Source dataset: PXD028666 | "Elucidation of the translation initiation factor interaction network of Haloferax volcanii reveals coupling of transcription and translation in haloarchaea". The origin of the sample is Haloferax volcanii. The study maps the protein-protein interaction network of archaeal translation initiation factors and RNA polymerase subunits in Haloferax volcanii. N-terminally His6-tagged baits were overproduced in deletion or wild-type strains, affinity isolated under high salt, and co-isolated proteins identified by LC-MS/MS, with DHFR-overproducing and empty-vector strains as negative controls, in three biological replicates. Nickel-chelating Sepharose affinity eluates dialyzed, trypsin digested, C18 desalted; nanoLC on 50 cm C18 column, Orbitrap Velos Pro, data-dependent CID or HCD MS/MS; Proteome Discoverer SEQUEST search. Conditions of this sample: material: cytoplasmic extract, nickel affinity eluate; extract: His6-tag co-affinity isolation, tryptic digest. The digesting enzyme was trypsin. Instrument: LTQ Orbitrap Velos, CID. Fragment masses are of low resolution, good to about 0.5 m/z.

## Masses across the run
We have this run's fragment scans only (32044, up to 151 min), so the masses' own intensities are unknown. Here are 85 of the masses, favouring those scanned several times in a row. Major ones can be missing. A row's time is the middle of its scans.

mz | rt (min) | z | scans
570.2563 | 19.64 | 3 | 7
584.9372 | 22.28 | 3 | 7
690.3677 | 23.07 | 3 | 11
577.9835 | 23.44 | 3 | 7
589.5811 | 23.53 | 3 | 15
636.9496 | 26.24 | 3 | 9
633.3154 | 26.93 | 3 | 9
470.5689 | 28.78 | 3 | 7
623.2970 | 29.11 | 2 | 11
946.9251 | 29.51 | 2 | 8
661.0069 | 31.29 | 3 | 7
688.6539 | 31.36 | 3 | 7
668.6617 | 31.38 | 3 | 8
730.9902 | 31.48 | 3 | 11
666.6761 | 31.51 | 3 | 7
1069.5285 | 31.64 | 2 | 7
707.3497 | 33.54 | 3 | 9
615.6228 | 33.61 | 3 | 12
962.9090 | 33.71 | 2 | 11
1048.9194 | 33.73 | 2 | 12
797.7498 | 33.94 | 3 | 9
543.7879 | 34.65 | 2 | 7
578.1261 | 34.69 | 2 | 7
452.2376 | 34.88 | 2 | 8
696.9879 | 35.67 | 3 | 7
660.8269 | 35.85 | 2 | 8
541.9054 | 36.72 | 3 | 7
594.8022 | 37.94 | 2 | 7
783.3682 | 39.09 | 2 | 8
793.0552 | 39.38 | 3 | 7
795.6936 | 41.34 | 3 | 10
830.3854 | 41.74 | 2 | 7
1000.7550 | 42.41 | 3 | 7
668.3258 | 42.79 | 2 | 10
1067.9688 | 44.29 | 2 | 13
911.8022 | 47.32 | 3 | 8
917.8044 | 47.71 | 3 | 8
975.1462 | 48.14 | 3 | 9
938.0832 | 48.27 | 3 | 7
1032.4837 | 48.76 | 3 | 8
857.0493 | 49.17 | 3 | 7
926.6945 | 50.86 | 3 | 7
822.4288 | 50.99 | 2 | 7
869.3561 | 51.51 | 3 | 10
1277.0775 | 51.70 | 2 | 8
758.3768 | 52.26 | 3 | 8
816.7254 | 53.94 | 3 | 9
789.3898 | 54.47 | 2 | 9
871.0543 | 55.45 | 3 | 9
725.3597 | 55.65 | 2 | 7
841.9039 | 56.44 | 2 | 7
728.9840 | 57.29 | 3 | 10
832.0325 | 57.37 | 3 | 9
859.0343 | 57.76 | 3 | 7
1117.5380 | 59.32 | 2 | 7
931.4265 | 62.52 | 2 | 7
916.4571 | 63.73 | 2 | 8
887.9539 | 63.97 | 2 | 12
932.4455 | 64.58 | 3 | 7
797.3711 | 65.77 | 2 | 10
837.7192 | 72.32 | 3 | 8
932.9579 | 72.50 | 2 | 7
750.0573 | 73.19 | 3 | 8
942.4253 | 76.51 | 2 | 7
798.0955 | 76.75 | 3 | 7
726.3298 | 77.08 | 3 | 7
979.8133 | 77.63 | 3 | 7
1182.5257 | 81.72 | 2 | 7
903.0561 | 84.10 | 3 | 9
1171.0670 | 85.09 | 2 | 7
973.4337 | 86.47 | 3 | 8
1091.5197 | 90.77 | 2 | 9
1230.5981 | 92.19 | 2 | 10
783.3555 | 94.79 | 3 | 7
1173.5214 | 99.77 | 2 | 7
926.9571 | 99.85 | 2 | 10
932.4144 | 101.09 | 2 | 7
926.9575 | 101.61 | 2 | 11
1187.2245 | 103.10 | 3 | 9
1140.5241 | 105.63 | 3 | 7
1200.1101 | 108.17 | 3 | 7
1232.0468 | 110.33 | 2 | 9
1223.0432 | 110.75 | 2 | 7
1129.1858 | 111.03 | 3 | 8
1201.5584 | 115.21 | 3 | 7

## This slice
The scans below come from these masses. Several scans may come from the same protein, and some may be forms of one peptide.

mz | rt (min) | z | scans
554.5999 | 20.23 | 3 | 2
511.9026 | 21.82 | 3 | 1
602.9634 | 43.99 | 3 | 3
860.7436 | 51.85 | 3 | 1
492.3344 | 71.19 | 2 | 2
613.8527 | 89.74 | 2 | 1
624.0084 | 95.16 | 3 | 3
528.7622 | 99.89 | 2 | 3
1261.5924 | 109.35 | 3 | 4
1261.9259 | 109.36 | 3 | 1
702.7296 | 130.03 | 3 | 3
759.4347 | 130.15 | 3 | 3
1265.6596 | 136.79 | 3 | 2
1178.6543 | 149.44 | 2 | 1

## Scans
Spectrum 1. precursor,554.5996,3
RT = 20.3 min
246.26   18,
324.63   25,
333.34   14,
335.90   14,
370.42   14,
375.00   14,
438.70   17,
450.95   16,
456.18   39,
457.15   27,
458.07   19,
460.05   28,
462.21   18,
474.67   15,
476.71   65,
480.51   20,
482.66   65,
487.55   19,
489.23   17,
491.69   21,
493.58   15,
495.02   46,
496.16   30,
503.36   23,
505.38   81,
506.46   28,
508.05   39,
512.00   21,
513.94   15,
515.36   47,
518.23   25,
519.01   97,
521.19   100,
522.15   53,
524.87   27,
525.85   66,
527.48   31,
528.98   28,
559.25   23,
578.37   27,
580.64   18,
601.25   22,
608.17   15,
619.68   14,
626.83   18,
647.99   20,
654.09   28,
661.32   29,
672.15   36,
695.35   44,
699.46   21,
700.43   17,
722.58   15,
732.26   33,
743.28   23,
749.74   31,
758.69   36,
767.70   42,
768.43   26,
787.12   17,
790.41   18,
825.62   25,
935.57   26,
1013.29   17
Labelled peaks:
246.26	y2 +VK
476.71	y8^2
732.26	y13^2
767.70	y14^2 +A
758.69	b14^2
Best match: KAGPNELDDSDHHVK (90%)
From: HGPRTase-like protein 1 (HVO_1072, D4GVR1)

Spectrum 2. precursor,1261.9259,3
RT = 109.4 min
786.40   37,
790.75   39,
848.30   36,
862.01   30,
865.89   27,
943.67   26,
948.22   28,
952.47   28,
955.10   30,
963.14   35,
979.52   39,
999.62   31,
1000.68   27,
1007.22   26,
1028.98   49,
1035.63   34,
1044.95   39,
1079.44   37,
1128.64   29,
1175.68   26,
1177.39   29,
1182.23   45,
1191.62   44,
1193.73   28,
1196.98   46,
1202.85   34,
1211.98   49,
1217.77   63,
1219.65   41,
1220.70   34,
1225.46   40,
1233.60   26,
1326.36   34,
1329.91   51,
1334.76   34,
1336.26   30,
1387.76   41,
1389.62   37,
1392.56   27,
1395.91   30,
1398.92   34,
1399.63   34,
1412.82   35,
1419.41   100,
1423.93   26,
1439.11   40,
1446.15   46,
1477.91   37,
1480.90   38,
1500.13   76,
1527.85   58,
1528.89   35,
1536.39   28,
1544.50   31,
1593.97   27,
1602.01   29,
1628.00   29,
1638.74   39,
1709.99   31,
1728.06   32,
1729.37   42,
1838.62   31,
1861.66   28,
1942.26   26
Labelled peaks:
786.40	y7
1398.92	y13
1527.85	y14 +E
1728.06	y16 +TV
1544.50	y28^2
1602.01	y29^2 +D
1219.65	y33^3
1387.76	b13
865.89	b16^2 +KTL
979.52	b18^2 +IN[+0.9840]
1028.98	b19^2 +V
1193.73	b22^2 +TVE
1500.13	b28^2
1528.89	y14+i
Best match: AGPNELDDSDHHVKTLIN[+0.9840]VTVEDGEVVIVDEHGDD (40%); or AGPN[+0.9840]ELDDSDHHVKTLINVTVEDGEVVIVDEHGDD (20%)
Same sequence; the site is what is uncertain.
From: HGPRTase-like protein 1 (HVO_1072, D4GVR1), if the peptide is right

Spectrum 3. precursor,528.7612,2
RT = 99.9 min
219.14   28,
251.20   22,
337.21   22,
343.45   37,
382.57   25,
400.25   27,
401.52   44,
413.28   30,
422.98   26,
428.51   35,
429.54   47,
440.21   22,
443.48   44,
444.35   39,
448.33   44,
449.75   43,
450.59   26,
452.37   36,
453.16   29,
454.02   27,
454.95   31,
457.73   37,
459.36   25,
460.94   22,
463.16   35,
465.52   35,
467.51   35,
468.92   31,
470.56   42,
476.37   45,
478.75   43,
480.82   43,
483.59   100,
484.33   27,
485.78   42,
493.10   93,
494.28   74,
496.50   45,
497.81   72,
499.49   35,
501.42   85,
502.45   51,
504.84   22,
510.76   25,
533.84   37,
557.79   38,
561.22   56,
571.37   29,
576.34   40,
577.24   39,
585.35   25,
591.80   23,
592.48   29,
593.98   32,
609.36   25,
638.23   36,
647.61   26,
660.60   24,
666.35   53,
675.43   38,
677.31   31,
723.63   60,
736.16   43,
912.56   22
Labelled peaks:
496.50	y4
609.36	y5 +I
666.35	y6 +G
448.33	b4
561.22	b5 +I
Best match: M[+15.9949]SRGIEYGK (30%)
From: site-specific DNA-methyltransferase (adenine-specific) (GOC85_16185, A0A847TXR2), if the peptide is right

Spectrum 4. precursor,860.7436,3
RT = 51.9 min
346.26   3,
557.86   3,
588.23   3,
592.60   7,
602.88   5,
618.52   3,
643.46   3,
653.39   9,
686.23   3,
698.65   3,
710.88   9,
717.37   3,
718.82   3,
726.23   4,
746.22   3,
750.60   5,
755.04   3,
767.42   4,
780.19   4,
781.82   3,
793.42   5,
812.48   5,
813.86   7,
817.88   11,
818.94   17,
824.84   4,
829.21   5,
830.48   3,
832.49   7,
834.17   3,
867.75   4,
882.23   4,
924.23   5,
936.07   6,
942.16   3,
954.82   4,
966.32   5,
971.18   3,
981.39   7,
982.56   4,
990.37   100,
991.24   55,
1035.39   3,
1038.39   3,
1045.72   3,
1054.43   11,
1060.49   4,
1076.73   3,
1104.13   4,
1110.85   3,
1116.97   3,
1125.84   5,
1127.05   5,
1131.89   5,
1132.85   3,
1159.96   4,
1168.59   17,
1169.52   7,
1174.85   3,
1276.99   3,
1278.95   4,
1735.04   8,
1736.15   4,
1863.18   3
Labelled peaks:
618.52	y5
1735.04	y15
990.37	y17^2 +PF
1054.43	y18^2 +K
817.88	y21^3 +SEQ
346.26	b3 +[+42.0106]-SSE
830.48	y7-H2O
1736.15	y15+i
Best match: [+42.0106]-SSEQKPFVTDDTQVQTETRDAR (45%)
From: NADH-quinone oxidoreductase subunit B (FQA18_00800, A0A558GFK9), if the peptide is right

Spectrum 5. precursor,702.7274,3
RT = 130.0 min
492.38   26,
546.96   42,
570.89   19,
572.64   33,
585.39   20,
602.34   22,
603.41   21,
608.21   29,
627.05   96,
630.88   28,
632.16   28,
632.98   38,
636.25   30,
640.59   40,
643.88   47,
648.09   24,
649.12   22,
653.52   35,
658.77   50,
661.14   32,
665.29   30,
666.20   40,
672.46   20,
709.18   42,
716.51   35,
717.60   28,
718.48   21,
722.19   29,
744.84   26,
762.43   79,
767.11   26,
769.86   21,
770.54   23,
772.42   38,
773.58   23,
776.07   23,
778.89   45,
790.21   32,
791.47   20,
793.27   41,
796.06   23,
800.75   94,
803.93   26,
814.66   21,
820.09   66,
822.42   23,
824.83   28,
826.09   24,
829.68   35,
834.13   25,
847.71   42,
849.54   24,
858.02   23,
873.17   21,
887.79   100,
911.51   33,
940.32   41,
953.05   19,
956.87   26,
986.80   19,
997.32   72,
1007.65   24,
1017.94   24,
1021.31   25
Labelled peaks:
572.64	y5
887.79	y8 +DTV
986.80	y9 +V
790.21	y15^2
847.71	y16^2 +D
627.05	y18^3 +AL
997.32	y19^2 +D
Best match: LDALDHIGADVVDTVAIIKK (90%)
From: HGPRTase-like protein 1 (HVO_1072, D4GVR1)

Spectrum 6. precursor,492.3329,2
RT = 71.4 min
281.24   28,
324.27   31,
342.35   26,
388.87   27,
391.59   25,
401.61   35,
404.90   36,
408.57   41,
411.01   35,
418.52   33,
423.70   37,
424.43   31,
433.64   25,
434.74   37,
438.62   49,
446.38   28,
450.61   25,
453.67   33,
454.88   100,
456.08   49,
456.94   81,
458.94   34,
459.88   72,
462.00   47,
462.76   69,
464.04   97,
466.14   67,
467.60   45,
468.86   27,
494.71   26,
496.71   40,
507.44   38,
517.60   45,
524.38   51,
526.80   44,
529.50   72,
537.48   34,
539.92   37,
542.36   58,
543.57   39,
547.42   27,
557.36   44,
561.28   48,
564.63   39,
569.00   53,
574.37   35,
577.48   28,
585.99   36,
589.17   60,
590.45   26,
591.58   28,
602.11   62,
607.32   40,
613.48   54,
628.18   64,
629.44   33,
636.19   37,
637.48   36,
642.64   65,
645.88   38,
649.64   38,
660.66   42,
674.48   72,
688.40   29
Labelled peaks: none
Best match: no reliable match

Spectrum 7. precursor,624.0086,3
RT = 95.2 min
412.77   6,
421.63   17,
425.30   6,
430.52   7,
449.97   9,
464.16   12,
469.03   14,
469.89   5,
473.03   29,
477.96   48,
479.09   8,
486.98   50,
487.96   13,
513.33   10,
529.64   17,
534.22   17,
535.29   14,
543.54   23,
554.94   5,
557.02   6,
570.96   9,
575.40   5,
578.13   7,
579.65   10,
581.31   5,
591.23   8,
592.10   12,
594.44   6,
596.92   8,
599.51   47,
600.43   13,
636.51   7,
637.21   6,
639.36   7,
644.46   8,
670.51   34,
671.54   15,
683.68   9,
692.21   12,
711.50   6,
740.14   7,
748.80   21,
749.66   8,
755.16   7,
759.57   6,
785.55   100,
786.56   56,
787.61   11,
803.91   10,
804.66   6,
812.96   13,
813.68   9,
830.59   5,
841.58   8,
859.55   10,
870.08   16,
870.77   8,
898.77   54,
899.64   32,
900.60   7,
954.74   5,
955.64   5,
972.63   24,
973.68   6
Labelled peaks:
599.51	y5
670.51	y6 +A
785.55	y7 +D
898.77	y8 +L
449.97	y8^2
692.21	y12^2
748.80	y13^2 +L
870.08	y15^2 +DQ
644.46	b5
859.55	b7 +QS
972.63	b8 +L
486.98	b8^2
543.54	b9^2 +L
636.51	b11^2 +DA
477.96	b8-H2O^2
592.10	b10-H2O^2
600.43	y5+i
671.54	y6+i
786.56	y7+i
899.64	y8+i
973.68	b8+i
Best match: MDQLRQSLLDAPIIEK (99%)
From: HGPRTase-like protein 1 (HVO_1072, D4GVR1)

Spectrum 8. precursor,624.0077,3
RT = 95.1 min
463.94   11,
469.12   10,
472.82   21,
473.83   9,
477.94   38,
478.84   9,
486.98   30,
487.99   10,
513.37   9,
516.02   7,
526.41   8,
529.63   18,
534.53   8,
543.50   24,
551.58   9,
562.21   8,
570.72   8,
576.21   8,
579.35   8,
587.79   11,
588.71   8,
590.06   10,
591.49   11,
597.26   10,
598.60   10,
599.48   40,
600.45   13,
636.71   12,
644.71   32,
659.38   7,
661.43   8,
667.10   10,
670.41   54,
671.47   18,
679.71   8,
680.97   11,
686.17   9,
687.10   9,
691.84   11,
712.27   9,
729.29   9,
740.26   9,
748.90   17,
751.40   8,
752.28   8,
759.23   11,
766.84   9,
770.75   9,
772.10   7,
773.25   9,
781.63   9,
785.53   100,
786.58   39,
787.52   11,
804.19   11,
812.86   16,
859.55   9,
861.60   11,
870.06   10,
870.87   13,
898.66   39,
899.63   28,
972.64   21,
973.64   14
Same precursor as scan 7 and at about the same time. The peaks in common include scan 7's b8^2, b9^2, b11^2, y5, y6, y7, y8 and y15^2.
Labelled peaks:
599.48	y5
670.41	y6 +A
785.53	y7 +D
898.66	y8 +L
812.86	y14^2
870.06	y15^2 +D
859.55	b7
972.64	b8 +L
486.98	b8^2
543.50	b9^2 +L
636.71	b11^2 +DA
477.94	b8-H2O^2
534.53	b9-H2O^2
600.45	y5+i
671.47	y6+i
786.58	y7+i
899.63	y8+i
973.64	b8+i
Best match: MDQLRQSLLDAPIIEK (99%)
From: HGPRTase-like protein 1 (HVO_1072, D4GVR1)

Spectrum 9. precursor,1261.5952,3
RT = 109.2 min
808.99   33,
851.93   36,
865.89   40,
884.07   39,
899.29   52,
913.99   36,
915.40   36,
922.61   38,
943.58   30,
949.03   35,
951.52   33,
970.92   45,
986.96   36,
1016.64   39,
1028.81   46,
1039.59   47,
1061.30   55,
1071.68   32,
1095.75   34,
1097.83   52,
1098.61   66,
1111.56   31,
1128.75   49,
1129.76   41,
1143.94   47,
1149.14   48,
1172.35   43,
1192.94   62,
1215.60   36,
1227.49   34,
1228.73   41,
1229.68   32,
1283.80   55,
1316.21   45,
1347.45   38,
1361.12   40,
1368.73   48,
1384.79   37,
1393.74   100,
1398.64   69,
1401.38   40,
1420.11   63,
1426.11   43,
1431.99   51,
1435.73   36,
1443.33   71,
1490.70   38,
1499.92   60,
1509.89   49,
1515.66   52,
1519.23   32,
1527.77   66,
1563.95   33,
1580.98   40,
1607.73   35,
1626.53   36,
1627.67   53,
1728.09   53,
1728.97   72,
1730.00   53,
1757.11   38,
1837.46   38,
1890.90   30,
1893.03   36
Labelled peaks:
1097.83	y10
1283.80	y12 +GE
1398.64	y13 +D
1527.77	y14 +E
1728.09	y16 +TV
913.99	y17^2 +V
970.92	y18^2 +N
1515.66	b14
808.99	b15^2 +T
1028.81	b19^2
1128.75	b21^2 +TV
899.29	y8 or b9
Best match: AGPNELDDSDHHVKTLINVTVEDGEVVIVDEHGDD (90%)
From: HGPRTase-like protein 1 (HVO_1072, D4GVR1)

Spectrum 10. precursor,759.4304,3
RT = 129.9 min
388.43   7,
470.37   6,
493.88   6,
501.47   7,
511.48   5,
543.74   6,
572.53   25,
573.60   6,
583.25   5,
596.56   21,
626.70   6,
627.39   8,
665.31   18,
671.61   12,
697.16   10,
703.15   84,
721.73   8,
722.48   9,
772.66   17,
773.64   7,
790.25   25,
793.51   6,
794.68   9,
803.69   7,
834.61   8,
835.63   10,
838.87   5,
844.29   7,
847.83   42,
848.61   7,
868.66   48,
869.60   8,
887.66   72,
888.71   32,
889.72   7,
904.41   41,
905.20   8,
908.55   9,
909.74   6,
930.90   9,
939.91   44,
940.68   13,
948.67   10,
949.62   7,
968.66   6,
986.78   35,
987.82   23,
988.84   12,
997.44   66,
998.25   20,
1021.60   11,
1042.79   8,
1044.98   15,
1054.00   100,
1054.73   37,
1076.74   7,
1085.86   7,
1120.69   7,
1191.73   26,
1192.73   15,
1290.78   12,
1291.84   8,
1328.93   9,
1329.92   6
Relative to scan 5, the neutral mass is about 170.11 Da heavier. Shared peaks include that scan's y5, y8, y9, y15^2, y16^2 and y19^2.
Labelled peaks:
388.43	y3 +IKK
501.47	y4 +I
572.53	y5 +A
671.61	y6 +V
772.66	y7 +T
887.66	y8 +D
986.78	y9 +V
493.88	y9^2
1085.86	y10 +V
1328.93	y13 +GAD
721.73	y14^2 +I
790.25	y15^2 +H
847.83	y16^2 +D
904.41	y17^2 +L
939.91	y18^2 +A
997.44	y19^2 +D
1054.00	y20^2 +L
703.15	y20^3
470.37	b5
835.63	b8 +LDH
948.67	b9 +I
1076.74	b11 +GA
1191.73	b12 +D
596.56	b12^2
1290.78	b13 +V
803.69	b16^2 +VDT
968.66	y9-H2O
794.68	b16-H2O^2
665.31	y13^2 or y19^3
573.60	y5+i
773.64	y7+i
949.62	b9+i
987.82	y9+i
1192.73	b12+i
1291.84	b13+i
1329.92	y13+i
Best match: AVLDALDHIGADVVDTVAIIKK (99%)
From: HGPRTase-like protein 1 (HVO_1072, D4GVR1)

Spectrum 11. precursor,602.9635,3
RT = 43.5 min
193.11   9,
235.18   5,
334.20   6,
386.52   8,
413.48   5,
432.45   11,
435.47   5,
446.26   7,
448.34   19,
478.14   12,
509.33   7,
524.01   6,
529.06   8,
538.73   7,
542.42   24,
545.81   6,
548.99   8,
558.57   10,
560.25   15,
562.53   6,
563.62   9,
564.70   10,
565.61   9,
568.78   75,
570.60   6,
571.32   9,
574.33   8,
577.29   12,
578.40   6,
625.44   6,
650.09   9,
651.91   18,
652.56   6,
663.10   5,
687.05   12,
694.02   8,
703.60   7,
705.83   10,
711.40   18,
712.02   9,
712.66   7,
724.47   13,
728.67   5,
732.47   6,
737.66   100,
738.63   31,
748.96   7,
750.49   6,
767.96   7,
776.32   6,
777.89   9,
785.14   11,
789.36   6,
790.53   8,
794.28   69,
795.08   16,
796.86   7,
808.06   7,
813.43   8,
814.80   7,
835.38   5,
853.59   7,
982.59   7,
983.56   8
Labelled peaks:
448.34	y4
577.29	y5 +E
724.47	y6 +F
853.59	y7 +E
982.59	y8 +E
687.05	y11^2 +RPH
737.66	y12^2 +T
794.28	y13^2 +L
334.20	b3 +GYL
435.47	b4 +T
413.48	b7^2 +RPH
478.14	b8^2 +E
542.42	b9^2 +E
785.14	y13-H2O^2
574.33	b5-NH3
193.11	a2
560.25	y9^2 or y5-NH3
578.40	y5+i
Best match: GYLTRPHEEFEATTR (99%)
From: Aldo/keto reductase (JK351_00650, A0A8T5BV09)

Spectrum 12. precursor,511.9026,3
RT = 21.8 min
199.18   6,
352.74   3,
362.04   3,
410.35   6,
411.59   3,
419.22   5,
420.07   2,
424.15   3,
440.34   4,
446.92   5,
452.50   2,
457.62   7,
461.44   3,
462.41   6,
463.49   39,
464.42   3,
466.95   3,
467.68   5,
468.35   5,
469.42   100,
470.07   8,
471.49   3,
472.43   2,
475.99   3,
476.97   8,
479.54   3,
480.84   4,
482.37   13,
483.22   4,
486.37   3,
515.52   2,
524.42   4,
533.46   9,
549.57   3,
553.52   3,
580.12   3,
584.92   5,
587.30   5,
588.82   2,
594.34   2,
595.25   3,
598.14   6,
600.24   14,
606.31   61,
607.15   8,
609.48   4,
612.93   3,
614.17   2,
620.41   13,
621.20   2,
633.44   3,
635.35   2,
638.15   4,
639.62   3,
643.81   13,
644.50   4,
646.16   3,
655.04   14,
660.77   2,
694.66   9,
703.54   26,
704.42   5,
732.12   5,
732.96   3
Labelled peaks:
635.35	y5
533.46	y9^2
655.04	y11^2 +NE
703.54	y12^2 +P
463.49	b13^3
482.37	y13-H2O^3
469.42	y12^3 or b5
694.66	b13^2 or y12-H2O^2
Best match: AGPNELDDSDHHVK (99%)
From: HGPRTase-like protein 1 (HVO_1072, D4GVR1)

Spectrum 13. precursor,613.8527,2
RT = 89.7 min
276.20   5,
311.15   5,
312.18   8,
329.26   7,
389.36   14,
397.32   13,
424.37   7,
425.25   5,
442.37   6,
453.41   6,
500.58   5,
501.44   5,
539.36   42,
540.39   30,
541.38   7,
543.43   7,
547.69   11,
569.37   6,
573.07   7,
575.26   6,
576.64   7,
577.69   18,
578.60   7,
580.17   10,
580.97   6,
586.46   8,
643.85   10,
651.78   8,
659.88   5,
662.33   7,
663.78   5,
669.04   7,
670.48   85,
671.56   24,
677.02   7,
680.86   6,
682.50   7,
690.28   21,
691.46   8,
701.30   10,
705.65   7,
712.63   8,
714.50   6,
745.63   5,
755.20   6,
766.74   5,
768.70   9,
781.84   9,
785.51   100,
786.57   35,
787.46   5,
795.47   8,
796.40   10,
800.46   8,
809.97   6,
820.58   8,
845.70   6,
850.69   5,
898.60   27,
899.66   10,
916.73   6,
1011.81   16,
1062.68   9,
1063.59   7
Against scan 8, the neutral mass is about 643.31 Da lighter. Shared peaks include scan 8's y6, y7 and y8. Shifted by that mass: scan 8's b8 to 329.26 (b3 here).
Labelled peaks:
276.20	y2 +EK
389.36	y3 +I
670.48	y6 +API
785.51	y7 +D
898.60	y8 +L
1011.81	y9 +L
329.26	b3 +QSL
442.37	b4 +L
311.15	b3-H2O
312.18	b3-NH3
424.37	b4-H2O
539.36	b5-H2O
820.58	b8-H2O
1062.68	b10-H2O
671.56	y6+i
786.57	y7+i
899.66	y8+i
Best match: QSLLDAPIIEK (99%)
From: HGPRTase-like protein 1 (HVO_1072, D4GVR1)

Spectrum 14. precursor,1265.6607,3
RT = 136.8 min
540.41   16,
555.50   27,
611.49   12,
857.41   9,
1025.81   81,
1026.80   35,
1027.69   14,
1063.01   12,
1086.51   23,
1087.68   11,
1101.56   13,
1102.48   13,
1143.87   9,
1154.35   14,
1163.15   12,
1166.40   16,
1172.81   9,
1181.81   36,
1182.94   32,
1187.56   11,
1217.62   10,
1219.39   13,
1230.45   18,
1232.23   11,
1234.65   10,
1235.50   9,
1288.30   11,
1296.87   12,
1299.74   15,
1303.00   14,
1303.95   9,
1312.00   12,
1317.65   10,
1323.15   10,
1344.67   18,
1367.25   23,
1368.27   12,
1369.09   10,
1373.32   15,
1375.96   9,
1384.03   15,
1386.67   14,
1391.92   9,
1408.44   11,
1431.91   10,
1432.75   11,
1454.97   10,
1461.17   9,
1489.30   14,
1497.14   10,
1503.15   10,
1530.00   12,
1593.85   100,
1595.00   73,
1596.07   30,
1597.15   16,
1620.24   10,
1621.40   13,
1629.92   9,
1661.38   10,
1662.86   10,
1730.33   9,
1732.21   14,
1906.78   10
Labelled peaks:
555.50	y5
1025.81	y9
1181.81	y11 +GV
1296.87	y12 +D
1384.03	y13 +S
1497.14	y14 +I
1593.85	y15 +P
1303.00	y23^2
540.41	b5
611.49	b6 +A
1101.56	b19^2
1026.80	y9+i
1182.94	y11+i
1595.00	y15+i
Best match: [-17.0265]-QSLLDAPIIEKGDYEYFVHPISDGVPMLEPGLLR (90%)
From: HGPRTase-like protein 1 (HVO_1072, D4GVR1)

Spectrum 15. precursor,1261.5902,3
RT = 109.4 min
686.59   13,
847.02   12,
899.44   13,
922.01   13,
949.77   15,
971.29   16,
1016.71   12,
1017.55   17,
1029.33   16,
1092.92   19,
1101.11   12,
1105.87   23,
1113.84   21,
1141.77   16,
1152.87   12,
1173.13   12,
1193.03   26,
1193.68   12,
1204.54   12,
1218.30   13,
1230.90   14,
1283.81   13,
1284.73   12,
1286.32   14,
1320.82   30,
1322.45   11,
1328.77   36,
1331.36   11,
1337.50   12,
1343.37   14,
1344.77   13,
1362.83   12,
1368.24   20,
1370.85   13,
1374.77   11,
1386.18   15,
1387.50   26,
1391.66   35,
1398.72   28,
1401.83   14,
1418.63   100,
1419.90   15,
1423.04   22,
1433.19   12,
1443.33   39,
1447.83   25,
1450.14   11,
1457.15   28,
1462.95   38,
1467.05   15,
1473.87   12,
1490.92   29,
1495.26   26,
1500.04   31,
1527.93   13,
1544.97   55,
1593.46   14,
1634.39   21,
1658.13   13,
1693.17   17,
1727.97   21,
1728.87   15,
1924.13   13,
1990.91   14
The same precursor as scan 9 and at about the same time. Shared peaks include that scan's y12, y13, y14, y16 and y18^2.
Labelled peaks:
1283.81	y12
1398.72	y13 +D
1527.93	y14 +E
1727.97	y16 +TV
971.29	y18^2 +NV
1658.13	y30^2
1105.87	y30^3
1387.50	b13
922.01	b17^2
1193.03	b22^2
899.44	y8 or b9
1284.73	y12+i
1728.87	y16+i
Best match: AGPNELDDSDHHVKTLINVTVEDGEVVIVDEHGDD (90%)
From: HGPRTase-like protein 1 (HVO_1072, D4GVR1)

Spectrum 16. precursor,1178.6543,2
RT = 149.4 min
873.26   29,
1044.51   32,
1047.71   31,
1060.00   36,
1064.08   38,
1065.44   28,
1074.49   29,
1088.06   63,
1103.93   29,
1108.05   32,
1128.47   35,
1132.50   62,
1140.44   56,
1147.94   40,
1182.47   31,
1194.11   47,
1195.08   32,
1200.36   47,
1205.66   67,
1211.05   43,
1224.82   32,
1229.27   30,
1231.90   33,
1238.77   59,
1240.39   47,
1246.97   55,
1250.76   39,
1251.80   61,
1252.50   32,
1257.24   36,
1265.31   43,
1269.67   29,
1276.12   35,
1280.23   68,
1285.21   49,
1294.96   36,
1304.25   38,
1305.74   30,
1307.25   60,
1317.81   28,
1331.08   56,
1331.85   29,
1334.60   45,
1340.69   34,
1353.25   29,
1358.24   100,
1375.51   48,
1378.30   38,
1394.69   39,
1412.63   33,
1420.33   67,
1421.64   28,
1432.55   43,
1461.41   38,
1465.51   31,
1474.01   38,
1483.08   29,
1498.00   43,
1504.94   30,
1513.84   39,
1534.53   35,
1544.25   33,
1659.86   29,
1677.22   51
Labelled peaks: none
Best match: no reliable match

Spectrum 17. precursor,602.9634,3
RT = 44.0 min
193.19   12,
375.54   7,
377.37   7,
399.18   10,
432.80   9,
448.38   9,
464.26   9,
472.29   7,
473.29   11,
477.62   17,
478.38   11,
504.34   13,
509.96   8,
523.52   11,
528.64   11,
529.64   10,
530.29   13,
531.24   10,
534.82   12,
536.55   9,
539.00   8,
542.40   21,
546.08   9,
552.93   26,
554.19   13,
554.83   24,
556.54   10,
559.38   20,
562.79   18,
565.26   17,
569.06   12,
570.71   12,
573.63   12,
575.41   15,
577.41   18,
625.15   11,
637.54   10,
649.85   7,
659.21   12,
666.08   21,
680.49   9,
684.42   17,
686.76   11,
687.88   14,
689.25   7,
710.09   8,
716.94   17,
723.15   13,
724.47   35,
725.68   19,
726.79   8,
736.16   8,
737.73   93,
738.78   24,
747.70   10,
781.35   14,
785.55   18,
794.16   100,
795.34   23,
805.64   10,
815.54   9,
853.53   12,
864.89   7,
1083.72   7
Same precursor as scan 11 and at about the same time. Shared peaks include that scan's b9^2, y4, y5, y6, y7, y12^2 and y13^2.
Labelled peaks:
377.37	y3 +TTR
448.38	y4 +A
577.41	y5 +E
724.47	y6 +F
853.53	y7 +E
737.73	y12^2
794.16	y13^2 +L
1083.72	b9
542.40	b9^2
680.49	b11^2 +FE
559.38	y5-H2O
193.19	a2
Best match: GYLTRPHEEFEATTR (99%)
From: Aldo/keto reductase (JK351_00650, A0A8T5BV09)

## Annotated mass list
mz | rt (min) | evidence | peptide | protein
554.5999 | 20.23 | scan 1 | KAGPNELDDSDHHVK | HVO_1072
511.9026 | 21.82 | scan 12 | AGPNELDDSDHHVK | HVO_1072
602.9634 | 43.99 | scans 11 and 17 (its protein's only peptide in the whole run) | GYLTRPHEEFEATTR | Aldo/keto reductase (A0A8T5BV09) (rests on one peptide)
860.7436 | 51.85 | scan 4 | [+42.0106]-SSEQKPFVTDDTQVQTETRDAR (only a guess) | NADH-quinone oxidoreductase subunit B (A0A558GFK9), if the peptide is right
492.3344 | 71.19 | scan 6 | unknown | -
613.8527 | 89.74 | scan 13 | QSLLDAPIIEK | HVO_1072
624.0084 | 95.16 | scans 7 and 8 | MDQLRQSLLDAPIIEK | HVO_1072
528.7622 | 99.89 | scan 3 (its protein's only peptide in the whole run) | M[+15.9949]SRGIEYGK (only a guess) | site-specific DNA-methyltransferase (adenine-specific) (A0A847TXR2), if the peptide is right (rests on one peptide)
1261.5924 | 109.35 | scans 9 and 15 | AGPNELDDSDHHVKTLINVTVEDGEVVIVDEHGDD | HVO_1072
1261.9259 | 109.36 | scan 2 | AGPNELDDSDHHVKTLIN[+0.9840]VTVEDGEVVIVDEHGDD (only a guess) | HVO_1072, if the peptide is right
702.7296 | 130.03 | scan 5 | LDALDHIGADVVDTVAIIKK | HVO_1072
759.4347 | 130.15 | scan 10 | AVLDALDHIGADVVDTVAIIKK | HVO_1072
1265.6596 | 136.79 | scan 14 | [-17.0265]-QSLLDAPIIEKGDYEYFVHPISDGVPMLEPGLLR | HVO_1072
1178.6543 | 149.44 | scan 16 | unknown | -

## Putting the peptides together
- Scans 1, 5, 7, 8, 9, 10, 12, 13, 14 and 15: 8 peptides of HGPRTase-like protein 1 (HVO_1072, D4GVR1). These scans cover residues 1-39 and 132-188 of its 188 residues. Scan 2 may belong here too.